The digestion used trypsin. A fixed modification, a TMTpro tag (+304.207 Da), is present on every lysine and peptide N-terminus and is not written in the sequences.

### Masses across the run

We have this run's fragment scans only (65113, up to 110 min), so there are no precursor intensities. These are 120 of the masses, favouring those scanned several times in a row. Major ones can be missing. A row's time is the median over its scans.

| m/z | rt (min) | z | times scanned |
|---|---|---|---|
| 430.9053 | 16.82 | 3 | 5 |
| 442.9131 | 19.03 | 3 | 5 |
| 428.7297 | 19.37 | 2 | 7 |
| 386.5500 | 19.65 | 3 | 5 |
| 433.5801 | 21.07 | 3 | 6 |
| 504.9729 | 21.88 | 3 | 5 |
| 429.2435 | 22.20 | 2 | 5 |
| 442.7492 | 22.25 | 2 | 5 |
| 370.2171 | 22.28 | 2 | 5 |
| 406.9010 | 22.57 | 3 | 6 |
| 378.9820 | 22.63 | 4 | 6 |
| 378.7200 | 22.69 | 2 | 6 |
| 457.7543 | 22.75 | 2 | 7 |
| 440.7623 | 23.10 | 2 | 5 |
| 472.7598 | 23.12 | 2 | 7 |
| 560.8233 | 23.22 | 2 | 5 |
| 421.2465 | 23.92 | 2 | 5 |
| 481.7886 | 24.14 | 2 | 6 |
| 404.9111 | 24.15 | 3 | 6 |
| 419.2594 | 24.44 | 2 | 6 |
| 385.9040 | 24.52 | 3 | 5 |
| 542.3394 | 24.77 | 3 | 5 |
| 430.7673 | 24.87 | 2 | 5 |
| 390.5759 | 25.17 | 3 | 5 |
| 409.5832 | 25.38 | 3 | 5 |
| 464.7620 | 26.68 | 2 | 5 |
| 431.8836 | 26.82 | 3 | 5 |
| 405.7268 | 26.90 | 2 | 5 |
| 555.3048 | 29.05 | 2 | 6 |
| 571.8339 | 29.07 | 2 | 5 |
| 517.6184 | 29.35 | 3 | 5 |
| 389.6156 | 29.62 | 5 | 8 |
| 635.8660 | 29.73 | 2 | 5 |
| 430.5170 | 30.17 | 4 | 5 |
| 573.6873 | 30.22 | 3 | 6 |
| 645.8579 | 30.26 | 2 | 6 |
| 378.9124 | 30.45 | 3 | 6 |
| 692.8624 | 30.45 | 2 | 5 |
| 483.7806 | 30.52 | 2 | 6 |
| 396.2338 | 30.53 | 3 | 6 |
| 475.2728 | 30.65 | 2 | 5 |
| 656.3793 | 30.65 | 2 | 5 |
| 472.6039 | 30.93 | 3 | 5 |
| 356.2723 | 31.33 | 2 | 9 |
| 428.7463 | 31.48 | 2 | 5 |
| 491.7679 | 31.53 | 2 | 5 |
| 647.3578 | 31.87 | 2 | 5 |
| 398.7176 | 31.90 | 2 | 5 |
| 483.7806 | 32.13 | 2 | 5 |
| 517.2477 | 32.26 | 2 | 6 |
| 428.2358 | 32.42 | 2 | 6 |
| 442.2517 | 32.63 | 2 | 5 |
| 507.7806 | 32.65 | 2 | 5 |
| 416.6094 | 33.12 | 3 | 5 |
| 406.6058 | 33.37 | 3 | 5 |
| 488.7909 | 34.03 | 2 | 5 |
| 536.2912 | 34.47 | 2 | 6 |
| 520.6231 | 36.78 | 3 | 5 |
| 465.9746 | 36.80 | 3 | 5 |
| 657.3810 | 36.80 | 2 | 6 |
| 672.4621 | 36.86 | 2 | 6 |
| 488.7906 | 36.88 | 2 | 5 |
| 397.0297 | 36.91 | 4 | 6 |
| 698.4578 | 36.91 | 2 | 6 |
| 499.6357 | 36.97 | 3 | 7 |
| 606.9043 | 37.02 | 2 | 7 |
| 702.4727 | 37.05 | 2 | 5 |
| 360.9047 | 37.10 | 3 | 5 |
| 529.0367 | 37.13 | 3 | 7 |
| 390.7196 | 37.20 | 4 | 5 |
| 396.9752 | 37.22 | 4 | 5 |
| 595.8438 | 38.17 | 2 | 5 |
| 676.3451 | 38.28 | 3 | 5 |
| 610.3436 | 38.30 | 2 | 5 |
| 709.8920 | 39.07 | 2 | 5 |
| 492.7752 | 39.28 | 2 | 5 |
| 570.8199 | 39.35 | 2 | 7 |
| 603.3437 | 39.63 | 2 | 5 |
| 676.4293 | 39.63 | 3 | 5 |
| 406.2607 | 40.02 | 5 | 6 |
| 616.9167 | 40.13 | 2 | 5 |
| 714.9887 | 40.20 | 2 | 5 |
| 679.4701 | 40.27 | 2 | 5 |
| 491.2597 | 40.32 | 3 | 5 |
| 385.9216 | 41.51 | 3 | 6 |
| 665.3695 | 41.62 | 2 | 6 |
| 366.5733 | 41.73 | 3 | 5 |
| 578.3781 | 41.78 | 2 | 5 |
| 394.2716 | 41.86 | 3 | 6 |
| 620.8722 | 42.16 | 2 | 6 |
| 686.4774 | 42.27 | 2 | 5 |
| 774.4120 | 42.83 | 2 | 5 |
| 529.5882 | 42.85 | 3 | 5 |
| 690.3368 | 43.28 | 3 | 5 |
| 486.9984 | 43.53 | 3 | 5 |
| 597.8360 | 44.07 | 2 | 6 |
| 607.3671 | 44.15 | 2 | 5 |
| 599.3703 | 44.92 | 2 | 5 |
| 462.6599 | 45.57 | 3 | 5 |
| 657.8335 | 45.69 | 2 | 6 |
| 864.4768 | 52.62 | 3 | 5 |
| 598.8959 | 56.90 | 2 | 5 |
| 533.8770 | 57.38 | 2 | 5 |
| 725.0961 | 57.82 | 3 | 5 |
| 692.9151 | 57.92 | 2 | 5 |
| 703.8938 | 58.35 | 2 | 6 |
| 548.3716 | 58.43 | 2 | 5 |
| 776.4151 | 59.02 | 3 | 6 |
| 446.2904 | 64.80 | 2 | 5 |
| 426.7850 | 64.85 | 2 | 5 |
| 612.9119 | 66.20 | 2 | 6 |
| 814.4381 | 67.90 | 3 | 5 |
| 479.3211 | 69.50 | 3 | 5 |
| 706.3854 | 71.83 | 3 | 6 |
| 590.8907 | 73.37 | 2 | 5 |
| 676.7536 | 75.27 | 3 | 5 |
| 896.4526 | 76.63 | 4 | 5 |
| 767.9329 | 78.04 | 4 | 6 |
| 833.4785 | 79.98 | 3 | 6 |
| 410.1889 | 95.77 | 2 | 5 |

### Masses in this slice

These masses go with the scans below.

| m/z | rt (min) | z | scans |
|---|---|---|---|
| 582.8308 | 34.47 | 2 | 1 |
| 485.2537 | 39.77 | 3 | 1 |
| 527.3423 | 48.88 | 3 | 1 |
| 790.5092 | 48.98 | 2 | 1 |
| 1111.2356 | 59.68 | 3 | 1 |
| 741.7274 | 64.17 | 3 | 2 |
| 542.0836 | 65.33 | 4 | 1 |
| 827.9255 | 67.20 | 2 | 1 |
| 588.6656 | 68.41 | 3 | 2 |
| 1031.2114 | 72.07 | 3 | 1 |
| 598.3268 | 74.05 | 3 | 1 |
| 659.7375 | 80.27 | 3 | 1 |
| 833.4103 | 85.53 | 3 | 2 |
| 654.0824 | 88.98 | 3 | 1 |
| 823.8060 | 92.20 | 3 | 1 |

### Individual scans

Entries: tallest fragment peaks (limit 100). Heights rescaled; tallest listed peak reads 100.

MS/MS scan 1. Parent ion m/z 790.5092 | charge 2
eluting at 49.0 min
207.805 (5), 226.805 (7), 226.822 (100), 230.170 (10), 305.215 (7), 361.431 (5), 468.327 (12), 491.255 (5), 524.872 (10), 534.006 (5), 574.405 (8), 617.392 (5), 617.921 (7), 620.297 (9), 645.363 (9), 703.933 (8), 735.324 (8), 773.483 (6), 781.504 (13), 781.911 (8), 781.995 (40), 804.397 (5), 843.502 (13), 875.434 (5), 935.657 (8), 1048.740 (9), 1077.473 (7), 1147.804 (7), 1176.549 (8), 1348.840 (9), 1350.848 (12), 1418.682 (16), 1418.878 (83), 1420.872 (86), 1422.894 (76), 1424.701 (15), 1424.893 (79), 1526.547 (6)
Fragment matches: y6 (645.36), y8 (843.50), b3 (935.66), b4 (1048.74), b4(2+) (524.87), b5 (1147.80), b5(2+) (574.41), b6(2+) (617.92), precursor-H2O(2+) (781.50), precursor-NH3(2+) (782.00), tag ion (305.22)
Best hit: KVVIVSGNR (confidence 98%)

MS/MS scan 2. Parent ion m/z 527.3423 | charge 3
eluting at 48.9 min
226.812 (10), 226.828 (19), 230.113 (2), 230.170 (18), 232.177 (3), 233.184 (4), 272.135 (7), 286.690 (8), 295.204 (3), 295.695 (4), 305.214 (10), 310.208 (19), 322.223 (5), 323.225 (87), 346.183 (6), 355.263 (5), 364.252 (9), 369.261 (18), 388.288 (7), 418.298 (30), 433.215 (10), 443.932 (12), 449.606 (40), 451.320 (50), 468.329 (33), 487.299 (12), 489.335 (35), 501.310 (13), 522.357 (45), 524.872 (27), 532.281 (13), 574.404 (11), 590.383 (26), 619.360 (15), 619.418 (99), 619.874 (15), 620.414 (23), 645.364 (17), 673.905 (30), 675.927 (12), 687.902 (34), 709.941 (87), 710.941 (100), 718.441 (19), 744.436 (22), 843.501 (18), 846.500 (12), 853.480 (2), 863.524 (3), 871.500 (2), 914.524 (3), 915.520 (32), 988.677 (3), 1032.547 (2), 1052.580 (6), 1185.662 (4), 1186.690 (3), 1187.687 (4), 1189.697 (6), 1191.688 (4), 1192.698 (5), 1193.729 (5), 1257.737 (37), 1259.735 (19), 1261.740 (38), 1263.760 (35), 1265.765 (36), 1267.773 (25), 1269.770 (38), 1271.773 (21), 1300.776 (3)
Same neutral mass as scan 1, in a different charge state and at about the same time. Shared peaks include that scan's b4(2+), b5(2+), y6 and y8.
Fragment matches: y3 (346.18), y4 (433.22), y5 (532.28), y6 (645.36), y7 (744.44), y8 (843.50), b1(2+) (369.26), b3(2+) (468.33), b4(2+) (524.87), b5(2+) (574.40), y2-NH3 (272.14), tag ion (305.21)
Best hit: KVVIVSGNR (confidence 90%)

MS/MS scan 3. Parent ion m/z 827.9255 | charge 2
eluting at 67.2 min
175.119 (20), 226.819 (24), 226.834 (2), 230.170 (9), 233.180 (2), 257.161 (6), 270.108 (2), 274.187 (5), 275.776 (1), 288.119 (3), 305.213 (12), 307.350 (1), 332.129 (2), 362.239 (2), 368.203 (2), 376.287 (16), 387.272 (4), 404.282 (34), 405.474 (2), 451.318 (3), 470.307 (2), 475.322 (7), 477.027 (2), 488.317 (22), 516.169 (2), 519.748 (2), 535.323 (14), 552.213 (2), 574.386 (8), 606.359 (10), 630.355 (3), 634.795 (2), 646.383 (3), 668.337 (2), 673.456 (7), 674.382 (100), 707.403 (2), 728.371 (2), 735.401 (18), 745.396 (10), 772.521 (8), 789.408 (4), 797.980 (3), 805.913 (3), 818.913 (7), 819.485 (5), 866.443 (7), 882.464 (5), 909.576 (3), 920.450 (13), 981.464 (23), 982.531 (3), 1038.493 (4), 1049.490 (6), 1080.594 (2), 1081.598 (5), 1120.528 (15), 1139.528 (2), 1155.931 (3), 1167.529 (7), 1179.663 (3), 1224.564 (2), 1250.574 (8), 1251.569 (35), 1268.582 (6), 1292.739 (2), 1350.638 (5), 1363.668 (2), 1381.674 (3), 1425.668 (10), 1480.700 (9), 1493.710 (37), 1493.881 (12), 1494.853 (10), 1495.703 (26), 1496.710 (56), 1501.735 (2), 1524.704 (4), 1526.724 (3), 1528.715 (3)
Fragment matches: y1 (175.12), y2 (274.19), y3 (387.27), y4 (488.32), y6 (674.38), y7 (789.41), y8 (920.45), y9 (1049.49), y10 (1120.53), y11 (1251.57), b1 (404.28), b2 (535.32), b3 (606.36), b4 (735.40), b5 (866.44), b6 (981.46), b7 (1038.49), b8 (1167.53), b9 (1268.58), b10 (1381.67), y2-NH3 (257.16), y4-H2O (470.31), b9-H2O (1250.57), a1 (376.29), a4 (707.40), precursor-H2O(2+) (818.91), internal GET-H2O (270.11), internal GET (288.12), internal MAE (332.13), tag ion (305.21)
Best hit: VMAEMDGETIVR (confidence 99%)

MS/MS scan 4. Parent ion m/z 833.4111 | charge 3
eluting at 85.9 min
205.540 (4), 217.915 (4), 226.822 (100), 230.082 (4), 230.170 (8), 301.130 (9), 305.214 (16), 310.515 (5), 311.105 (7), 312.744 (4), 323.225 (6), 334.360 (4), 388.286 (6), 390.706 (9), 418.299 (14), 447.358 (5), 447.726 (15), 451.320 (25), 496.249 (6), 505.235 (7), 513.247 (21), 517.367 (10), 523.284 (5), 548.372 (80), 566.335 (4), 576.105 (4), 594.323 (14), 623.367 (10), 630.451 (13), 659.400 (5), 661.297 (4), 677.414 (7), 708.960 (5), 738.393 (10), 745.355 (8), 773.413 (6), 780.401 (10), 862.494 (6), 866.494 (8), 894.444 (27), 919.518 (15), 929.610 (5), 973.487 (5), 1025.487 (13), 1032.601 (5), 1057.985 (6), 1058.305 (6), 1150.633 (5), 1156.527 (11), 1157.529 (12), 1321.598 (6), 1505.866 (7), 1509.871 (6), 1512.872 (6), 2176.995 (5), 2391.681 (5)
Fragment matches: y1 (451.32), y2 (548.37), y3 (677.41), y6 (862.49), y7 (919.52), y8 (1032.60), b2 (523.28), b3 (594.32), b4 (780.40), b5 (894.44), b6 (1025.49), b7 (1156.53), y3-H2O (659.40), tag ion (305.21), b7 13C (1157.53)
Best hit: SMAWNMMYM[+15.9949]LGGGAEPK (confidence 95%)

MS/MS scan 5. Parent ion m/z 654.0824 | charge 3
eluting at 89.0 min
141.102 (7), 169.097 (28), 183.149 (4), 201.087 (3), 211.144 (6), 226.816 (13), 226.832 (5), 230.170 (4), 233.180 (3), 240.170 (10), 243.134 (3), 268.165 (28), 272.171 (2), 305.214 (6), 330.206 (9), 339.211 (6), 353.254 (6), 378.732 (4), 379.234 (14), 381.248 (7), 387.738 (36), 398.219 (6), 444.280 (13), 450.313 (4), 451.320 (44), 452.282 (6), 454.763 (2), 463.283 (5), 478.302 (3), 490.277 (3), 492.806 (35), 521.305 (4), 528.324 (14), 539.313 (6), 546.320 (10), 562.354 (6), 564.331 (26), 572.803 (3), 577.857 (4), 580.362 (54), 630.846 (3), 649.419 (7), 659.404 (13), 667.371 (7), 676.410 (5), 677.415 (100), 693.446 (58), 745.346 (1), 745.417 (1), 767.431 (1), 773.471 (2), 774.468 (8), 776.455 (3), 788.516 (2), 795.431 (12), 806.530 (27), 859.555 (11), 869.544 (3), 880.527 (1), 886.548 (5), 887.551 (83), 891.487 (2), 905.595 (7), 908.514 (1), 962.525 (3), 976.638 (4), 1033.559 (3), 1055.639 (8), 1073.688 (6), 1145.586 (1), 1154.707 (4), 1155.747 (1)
Fragment matches: y1 (451.32), y2 (580.36), y3 (693.45), y4 (806.53), y5 (905.60), y6 (976.64), y7 (1073.69), b2 (463.28), b3 (564.33), b4 (677.42), b5 (774.47), b6 (887.55), b8 (1055.64), b9 (1154.71), y2-H2O (562.35), y4-H2O (788.52), b3-H2O (546.32), b4-H2O (659.40), b6-H2O (869.54), a4 (649.42), a6 (859.56), internal PA-CO (141.10), internal PA (169.10), internal LP-CO (183.15), internal LP (211.14), internal LE (243.13), internal PAV (268.17), internal PLPA (379.23), internal LPAV (381.25), internal PLPAV (478.30), tag ion (305.21)
Best hit: SATLPLPAVILEK (confidence 99%)
Further peaks fit a co-eluting peptide: FSQQIAELMVQAADSTKH/4 at m/z 653.86, with b2 (539.31), b3 (667.37), y4 (776.46), b4 (795.43), y5 (891.49), b5 (908.51), y6 (962.53), y7 (1033.56)

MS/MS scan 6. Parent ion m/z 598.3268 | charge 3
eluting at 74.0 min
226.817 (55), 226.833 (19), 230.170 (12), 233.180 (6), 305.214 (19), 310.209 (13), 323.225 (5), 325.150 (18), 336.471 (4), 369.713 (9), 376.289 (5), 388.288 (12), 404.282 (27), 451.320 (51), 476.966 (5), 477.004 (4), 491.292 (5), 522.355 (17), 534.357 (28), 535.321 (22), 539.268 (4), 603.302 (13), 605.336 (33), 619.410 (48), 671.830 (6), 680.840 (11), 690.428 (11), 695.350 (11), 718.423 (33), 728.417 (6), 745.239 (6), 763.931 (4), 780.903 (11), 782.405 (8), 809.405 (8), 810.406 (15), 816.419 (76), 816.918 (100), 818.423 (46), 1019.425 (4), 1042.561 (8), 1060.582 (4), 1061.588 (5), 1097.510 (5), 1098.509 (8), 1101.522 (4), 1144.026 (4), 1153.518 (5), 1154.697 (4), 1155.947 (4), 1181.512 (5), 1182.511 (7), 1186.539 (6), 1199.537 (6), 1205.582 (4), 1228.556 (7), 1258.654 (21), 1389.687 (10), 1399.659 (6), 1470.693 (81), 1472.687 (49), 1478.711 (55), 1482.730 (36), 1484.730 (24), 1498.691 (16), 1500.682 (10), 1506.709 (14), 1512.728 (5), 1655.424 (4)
Fragment matches: none made
Best hit: no reliable match

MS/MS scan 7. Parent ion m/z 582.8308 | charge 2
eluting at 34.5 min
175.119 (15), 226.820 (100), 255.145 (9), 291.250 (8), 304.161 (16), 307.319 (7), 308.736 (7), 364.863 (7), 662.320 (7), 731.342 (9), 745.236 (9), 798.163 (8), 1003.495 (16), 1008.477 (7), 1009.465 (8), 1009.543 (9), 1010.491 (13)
Fragment matches: none made
Best hit: no confident match

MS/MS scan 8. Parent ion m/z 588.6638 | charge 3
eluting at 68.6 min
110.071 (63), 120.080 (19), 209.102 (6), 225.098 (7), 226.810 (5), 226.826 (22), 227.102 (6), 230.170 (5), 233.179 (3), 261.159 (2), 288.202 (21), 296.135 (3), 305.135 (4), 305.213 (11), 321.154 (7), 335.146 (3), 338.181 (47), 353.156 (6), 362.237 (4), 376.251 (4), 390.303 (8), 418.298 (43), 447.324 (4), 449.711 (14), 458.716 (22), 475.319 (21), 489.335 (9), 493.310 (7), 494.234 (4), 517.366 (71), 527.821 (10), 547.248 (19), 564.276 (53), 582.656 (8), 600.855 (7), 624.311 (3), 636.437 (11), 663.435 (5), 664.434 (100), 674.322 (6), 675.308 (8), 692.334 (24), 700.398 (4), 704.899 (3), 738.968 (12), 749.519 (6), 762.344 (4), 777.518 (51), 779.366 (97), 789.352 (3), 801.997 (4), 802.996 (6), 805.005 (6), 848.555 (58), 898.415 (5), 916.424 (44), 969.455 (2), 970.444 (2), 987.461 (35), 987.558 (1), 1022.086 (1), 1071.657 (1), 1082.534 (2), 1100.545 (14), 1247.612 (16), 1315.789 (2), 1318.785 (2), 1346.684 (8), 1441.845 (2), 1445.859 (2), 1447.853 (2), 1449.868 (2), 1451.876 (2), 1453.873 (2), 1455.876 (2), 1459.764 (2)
Fragment matches: y2 (338.18), y4 (564.28), y5 (692.33), y6 (779.37), y7 (916.42), y7(2+) (458.72), y8 (987.46), y8(2+) (494.23), y9 (1100.55), y10 (1247.61), y10(2+) (624.31), y11 (1346.68), b1 (418.30), b2 (517.37), b3 (664.43), b4 (777.52), b5 (848.56), b6(2+) (493.31), b8(2+) (600.86), y2-NH3 (321.15), y4-NH3 (547.25), y5-H2O (674.32), y5-NH3 (675.31), y6-NH3 (762.34), y7-H2O (898.42), y7-H2O(2+) (449.71), y8-H2O (969.46), y8-NH3 (970.44), y9-H2O (1082.53), b7-H2O(2+) (527.82), b10-H2O(2+) (704.90), a1 (390.30), a3 (636.44), a4 (749.52), precursor-H2O(3+) (582.66), internal AH (209.10), internal HS (225.10), internal PE (227.10), internal FL (261.16), internal AHS (296.14), internal HSQ-H2O (335.15), internal HSQ (353.16), Imm-H (110.07), Imm-F (120.08), tag ion (305.21)
Best hit: LVFLAHSQPEYR (confidence 99%)

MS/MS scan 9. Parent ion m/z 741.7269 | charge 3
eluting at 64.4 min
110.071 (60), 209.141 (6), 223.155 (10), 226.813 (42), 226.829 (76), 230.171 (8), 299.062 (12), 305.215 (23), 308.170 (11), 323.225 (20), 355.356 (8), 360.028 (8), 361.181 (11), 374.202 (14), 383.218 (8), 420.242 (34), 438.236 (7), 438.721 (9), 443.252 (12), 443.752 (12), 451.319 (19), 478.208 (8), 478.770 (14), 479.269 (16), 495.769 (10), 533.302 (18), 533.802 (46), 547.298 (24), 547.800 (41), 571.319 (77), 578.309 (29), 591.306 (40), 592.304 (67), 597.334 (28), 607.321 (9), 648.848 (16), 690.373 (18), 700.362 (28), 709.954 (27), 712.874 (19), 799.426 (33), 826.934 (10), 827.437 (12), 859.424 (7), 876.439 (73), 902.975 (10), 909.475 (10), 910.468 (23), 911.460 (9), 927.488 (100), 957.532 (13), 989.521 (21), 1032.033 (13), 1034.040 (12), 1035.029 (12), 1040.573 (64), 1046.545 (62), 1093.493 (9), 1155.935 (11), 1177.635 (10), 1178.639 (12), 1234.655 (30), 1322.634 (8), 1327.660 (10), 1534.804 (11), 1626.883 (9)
Fragment matches: y3 (361.18), y5 (571.32), y6 (700.36), y7 (799.43), y8 (927.49), y9 (1040.57), y10 (1177.64), y11 (1234.66), b1 (420.24), b3 (591.31), b4 (690.37), b6 (876.44), b7 (989.52), b8 (1046.55), b9(2+) (592.30), b10(2+) (648.85), b11(2+) (712.87), b13(2+) (826.93), y8-H2O (909.48), y8-NH3 (910.47), internal IGH (308.17), Imm-H (110.07), tag ion (305.22), b13(2+) 13C (827.44), y10 13C (1178.64)
Best hit: N[+0.9840]GNVGEIGHIQVEPLGER (confidence 98%)

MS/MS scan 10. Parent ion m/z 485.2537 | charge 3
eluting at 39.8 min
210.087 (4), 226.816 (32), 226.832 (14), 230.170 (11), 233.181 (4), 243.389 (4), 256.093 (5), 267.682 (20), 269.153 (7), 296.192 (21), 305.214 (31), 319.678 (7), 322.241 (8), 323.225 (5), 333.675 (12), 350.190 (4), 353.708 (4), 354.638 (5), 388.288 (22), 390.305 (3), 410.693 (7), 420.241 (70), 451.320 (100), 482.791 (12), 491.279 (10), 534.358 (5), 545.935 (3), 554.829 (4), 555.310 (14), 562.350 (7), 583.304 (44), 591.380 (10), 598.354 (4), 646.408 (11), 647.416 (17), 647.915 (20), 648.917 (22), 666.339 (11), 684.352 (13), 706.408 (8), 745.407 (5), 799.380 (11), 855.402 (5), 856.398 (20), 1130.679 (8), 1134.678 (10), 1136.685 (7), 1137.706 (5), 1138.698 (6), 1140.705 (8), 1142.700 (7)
Fragment matches: y1 (451.32), y2 (598.35), b1 (420.24), b2 (583.30), b3 (684.35), b4 (799.38), b5 (856.40), y2-CH4SO (534.36), y3-CH4SO (591.38), y3-NH3(2+) (319.68), y4-CH4SO (706.41), b3-H2O (666.34), a2 (555.31), tag ion (305.21)
Best hit: DYTDGM[+15.9949]K (confidence 99%)

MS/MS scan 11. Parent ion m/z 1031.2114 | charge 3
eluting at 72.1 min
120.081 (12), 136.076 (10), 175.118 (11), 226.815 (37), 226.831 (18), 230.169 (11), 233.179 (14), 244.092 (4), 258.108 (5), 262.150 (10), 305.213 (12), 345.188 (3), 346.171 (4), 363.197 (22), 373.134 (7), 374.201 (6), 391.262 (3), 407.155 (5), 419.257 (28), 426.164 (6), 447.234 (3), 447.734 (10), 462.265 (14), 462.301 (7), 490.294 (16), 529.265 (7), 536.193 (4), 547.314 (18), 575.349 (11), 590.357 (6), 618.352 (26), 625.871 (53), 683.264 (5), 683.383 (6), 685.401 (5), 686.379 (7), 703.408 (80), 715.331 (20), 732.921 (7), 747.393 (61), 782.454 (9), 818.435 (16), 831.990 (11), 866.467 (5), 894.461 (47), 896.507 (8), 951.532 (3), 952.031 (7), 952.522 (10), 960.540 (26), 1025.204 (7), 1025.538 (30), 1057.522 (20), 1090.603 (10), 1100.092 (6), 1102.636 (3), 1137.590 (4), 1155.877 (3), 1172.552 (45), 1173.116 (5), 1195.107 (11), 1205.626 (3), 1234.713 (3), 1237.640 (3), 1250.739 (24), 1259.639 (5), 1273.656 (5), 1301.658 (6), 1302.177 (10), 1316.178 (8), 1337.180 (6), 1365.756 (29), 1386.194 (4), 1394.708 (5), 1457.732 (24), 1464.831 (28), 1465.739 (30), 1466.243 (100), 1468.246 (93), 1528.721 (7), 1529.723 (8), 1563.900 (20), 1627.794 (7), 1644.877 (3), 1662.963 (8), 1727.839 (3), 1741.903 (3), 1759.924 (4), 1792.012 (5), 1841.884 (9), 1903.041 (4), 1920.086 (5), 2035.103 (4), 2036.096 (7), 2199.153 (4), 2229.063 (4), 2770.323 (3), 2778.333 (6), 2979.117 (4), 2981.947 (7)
Fragment matches: y1 (175.12), y2 (262.15), y3 (363.20), y4 (462.27), y5 (575.35), y6 (703.41), y7 (818.44), y8 (1250.74), y8(2+) (625.87), y9 (1365.76), y9(2+) (683.38), y10 (1464.83), y10(2+) (732.92), y11 (1563.90), y11(2+) (782.45), y12 (1662.96), y12(2+) (831.99), y13 (1792.01), y13(2+) (896.51), y14(2+) (960.54), y15 (2035.10), y17(2+) (1173.12), y18(2+) (1237.64), y20(2+) (1301.66), y21(2+) (1337.18), b1 (419.26), b2 (490.29), b3 (547.31), b4 (618.35), b5 (747.39), b6 (894.46), b7 (1057.52), b8 (1172.55), b11 (1528.72), b12 (1627.79), b14 (1841.88), b15(2+) (1137.59), b16(2+) (1195.11), y3-H2O (345.19), y3-NH3 (346.17), y6-H2O (685.40), y6-NH3 (686.38), y14-NH3 (1903.04), y14-H2O(2+) (951.53), y14-NH3(2+) (952.03), a1 (391.26), a2 (462.30), a4 (590.36), a6 (866.47), precursor-H2O(3+) (1025.20), precursor-NH3(3+) (1025.54), internal DQ (244.09), internal QE (258.11), internal DQE (373.13), internal YDQ (407.16), internal FYD (426.16), internal YDQE (536.19), Imm-F (120.08), Imm-Y (136.08), tag ion (305.21), b11 13C (1529.72), y15 13C (2036.10)
Best hit: NAGAEFYDQEVVVDKDQLVTSR (confidence 99%)

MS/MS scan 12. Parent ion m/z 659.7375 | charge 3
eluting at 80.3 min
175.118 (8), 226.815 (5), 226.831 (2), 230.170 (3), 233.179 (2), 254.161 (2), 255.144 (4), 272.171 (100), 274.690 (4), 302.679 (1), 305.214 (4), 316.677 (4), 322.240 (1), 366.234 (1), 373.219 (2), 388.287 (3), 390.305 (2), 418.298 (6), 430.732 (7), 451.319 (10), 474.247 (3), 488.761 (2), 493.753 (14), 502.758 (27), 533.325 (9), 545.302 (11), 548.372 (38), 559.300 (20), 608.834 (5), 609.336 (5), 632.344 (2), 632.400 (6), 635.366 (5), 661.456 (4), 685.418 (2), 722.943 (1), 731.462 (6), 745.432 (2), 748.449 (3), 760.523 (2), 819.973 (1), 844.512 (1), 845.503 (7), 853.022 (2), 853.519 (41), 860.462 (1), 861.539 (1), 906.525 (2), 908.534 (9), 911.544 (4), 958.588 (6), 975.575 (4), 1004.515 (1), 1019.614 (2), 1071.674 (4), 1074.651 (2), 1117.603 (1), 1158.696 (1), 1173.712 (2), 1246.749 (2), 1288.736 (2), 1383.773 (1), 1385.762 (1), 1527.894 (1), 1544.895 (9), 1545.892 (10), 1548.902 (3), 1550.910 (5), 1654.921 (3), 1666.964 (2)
Fragment matches: y1 (175.12), y2 (272.17), y5 (906.53), y6 (1019.61), y8 (1246.75), y10(2+) (722.94), b1 (418.30), b2 (533.33), b4 (731.46), b5 (845.50), b6 (958.59), b7 (1071.67), b8 (1158.70), b10(2+) (853.52), y2-H2O (254.16), y2-NH3 (255.14), b10-H2O(2+) (844.51), a1 (390.31), internal SKD (635.37), internal ISKD (748.45), tag ion (305.21)
Best hit: LDVVNLISKDPR (confidence 99%)

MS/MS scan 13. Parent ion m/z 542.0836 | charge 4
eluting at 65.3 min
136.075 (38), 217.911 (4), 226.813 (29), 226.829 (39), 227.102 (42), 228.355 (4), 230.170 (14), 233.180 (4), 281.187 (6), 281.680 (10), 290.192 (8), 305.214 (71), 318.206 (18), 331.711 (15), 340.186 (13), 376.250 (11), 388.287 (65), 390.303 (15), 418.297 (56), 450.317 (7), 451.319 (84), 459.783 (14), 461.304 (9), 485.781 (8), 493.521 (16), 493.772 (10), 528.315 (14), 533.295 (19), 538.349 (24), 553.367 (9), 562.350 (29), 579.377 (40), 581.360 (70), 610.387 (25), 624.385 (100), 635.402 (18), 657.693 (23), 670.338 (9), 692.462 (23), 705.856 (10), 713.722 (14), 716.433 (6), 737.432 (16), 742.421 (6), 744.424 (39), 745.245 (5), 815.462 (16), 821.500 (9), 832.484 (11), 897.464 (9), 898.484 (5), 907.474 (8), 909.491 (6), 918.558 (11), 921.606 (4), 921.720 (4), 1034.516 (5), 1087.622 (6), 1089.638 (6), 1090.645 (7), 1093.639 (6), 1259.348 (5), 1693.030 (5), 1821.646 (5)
Fragment matches: y1 (451.32), y2 (579.38), y2(2+) (290.19), y3 (692.46), y4 (821.50), y5 (918.56), y5(2+) (459.78), b1 (418.30), b2 (581.36), b3 (744.42), b4 (815.46), b5(2+) (624.39), b7(2+) (737.43), y2-NH3 (562.35), y2-NH3(2+) (281.68), a1 (390.30), a2 (553.37), a3 (716.43), internal PE (227.10), internal PEL (340.19), Imm-Y (136.08), tag ion (305.21)
Best hit: IYYAKPELQK (confidence 80%); alternatively IYYAKPEIQK (confidence 20%)
The I/L forms fit the peaks equally well.

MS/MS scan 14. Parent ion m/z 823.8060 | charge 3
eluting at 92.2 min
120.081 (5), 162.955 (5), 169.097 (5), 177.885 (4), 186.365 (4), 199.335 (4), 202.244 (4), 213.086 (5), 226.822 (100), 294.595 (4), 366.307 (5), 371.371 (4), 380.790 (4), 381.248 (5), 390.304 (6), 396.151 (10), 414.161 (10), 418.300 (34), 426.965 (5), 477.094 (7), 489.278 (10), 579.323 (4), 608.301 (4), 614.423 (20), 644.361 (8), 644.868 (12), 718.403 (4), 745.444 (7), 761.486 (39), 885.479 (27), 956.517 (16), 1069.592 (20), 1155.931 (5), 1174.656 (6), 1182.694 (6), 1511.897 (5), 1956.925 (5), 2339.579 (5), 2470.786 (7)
Fragment matches: y4 (489.28), y8 (885.48), y9 (956.52), y10 (1069.59), y11 (1182.69), b1 (418.30), b3 (614.42), b4 (761.49), b8 (1174.66), a1 (390.30), internal AP (169.10), internal PD (213.09), internal PDSN (414.16), Imm-F (120.08)
Best hit: IPVFPDSNLLLAPAIDTVNR (confidence 90%)

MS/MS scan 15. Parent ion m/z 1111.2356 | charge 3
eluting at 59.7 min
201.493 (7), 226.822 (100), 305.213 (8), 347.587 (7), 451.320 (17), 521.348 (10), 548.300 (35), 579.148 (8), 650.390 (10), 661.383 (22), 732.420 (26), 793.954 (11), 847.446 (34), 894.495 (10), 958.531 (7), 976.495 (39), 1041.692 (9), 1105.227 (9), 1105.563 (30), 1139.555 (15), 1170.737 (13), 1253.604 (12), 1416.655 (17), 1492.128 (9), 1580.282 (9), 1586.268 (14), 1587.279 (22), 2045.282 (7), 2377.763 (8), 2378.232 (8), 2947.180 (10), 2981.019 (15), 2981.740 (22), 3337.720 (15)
Fragment matches: y1 (451.32), y4 (1041.69), y4(2+) (521.35), y5 (1170.74), y6(2+) (650.39), y9(2+) (793.95), y11(2+) (894.50), y12(2+) (958.53), b2 (548.30), b3 (661.38), b4 (732.42), b5 (847.45), b6 (976.50), b7 (1139.56), b8 (1253.60), b9 (1416.66), precursor-H2O(3+) (1105.23), precursor-NH3(3+) (1105.56), tag ion (305.21)
Best hit: QDIADEYNYQNSGMVEEGTKK (confidence 99%)

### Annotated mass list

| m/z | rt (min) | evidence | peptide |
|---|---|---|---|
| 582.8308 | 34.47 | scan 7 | unassigned |
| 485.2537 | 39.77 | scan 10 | DYTDGM[+15.9949]K |
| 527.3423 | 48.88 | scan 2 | KVVIVSGNR |
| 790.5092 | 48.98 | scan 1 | KVVIVSGNR |
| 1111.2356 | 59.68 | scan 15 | QDIADEYNYQNSGMVEEGTKK |
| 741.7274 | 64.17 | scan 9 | N[+0.9840]GNVGEIGHIQVEPLGER |
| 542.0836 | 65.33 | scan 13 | IYYAKPELQK (I or L uncertain) |
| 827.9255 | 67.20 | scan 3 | VMAEMDGETIVR |
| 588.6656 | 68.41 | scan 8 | LVFLAHSQPEYR |
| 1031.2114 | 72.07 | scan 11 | NAGAEFYDQEVVVDKDQLVTSR |
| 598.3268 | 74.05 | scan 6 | unassigned |
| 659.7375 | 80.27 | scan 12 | LDVVNLISKDPR |
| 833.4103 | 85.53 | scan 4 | SMAWNMMYM[+15.9949]LGGGAEPK |
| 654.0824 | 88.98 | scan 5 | SATLPLPAVILEK |
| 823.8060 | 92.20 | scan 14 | IPVFPDSNLLLAPAIDTVNR |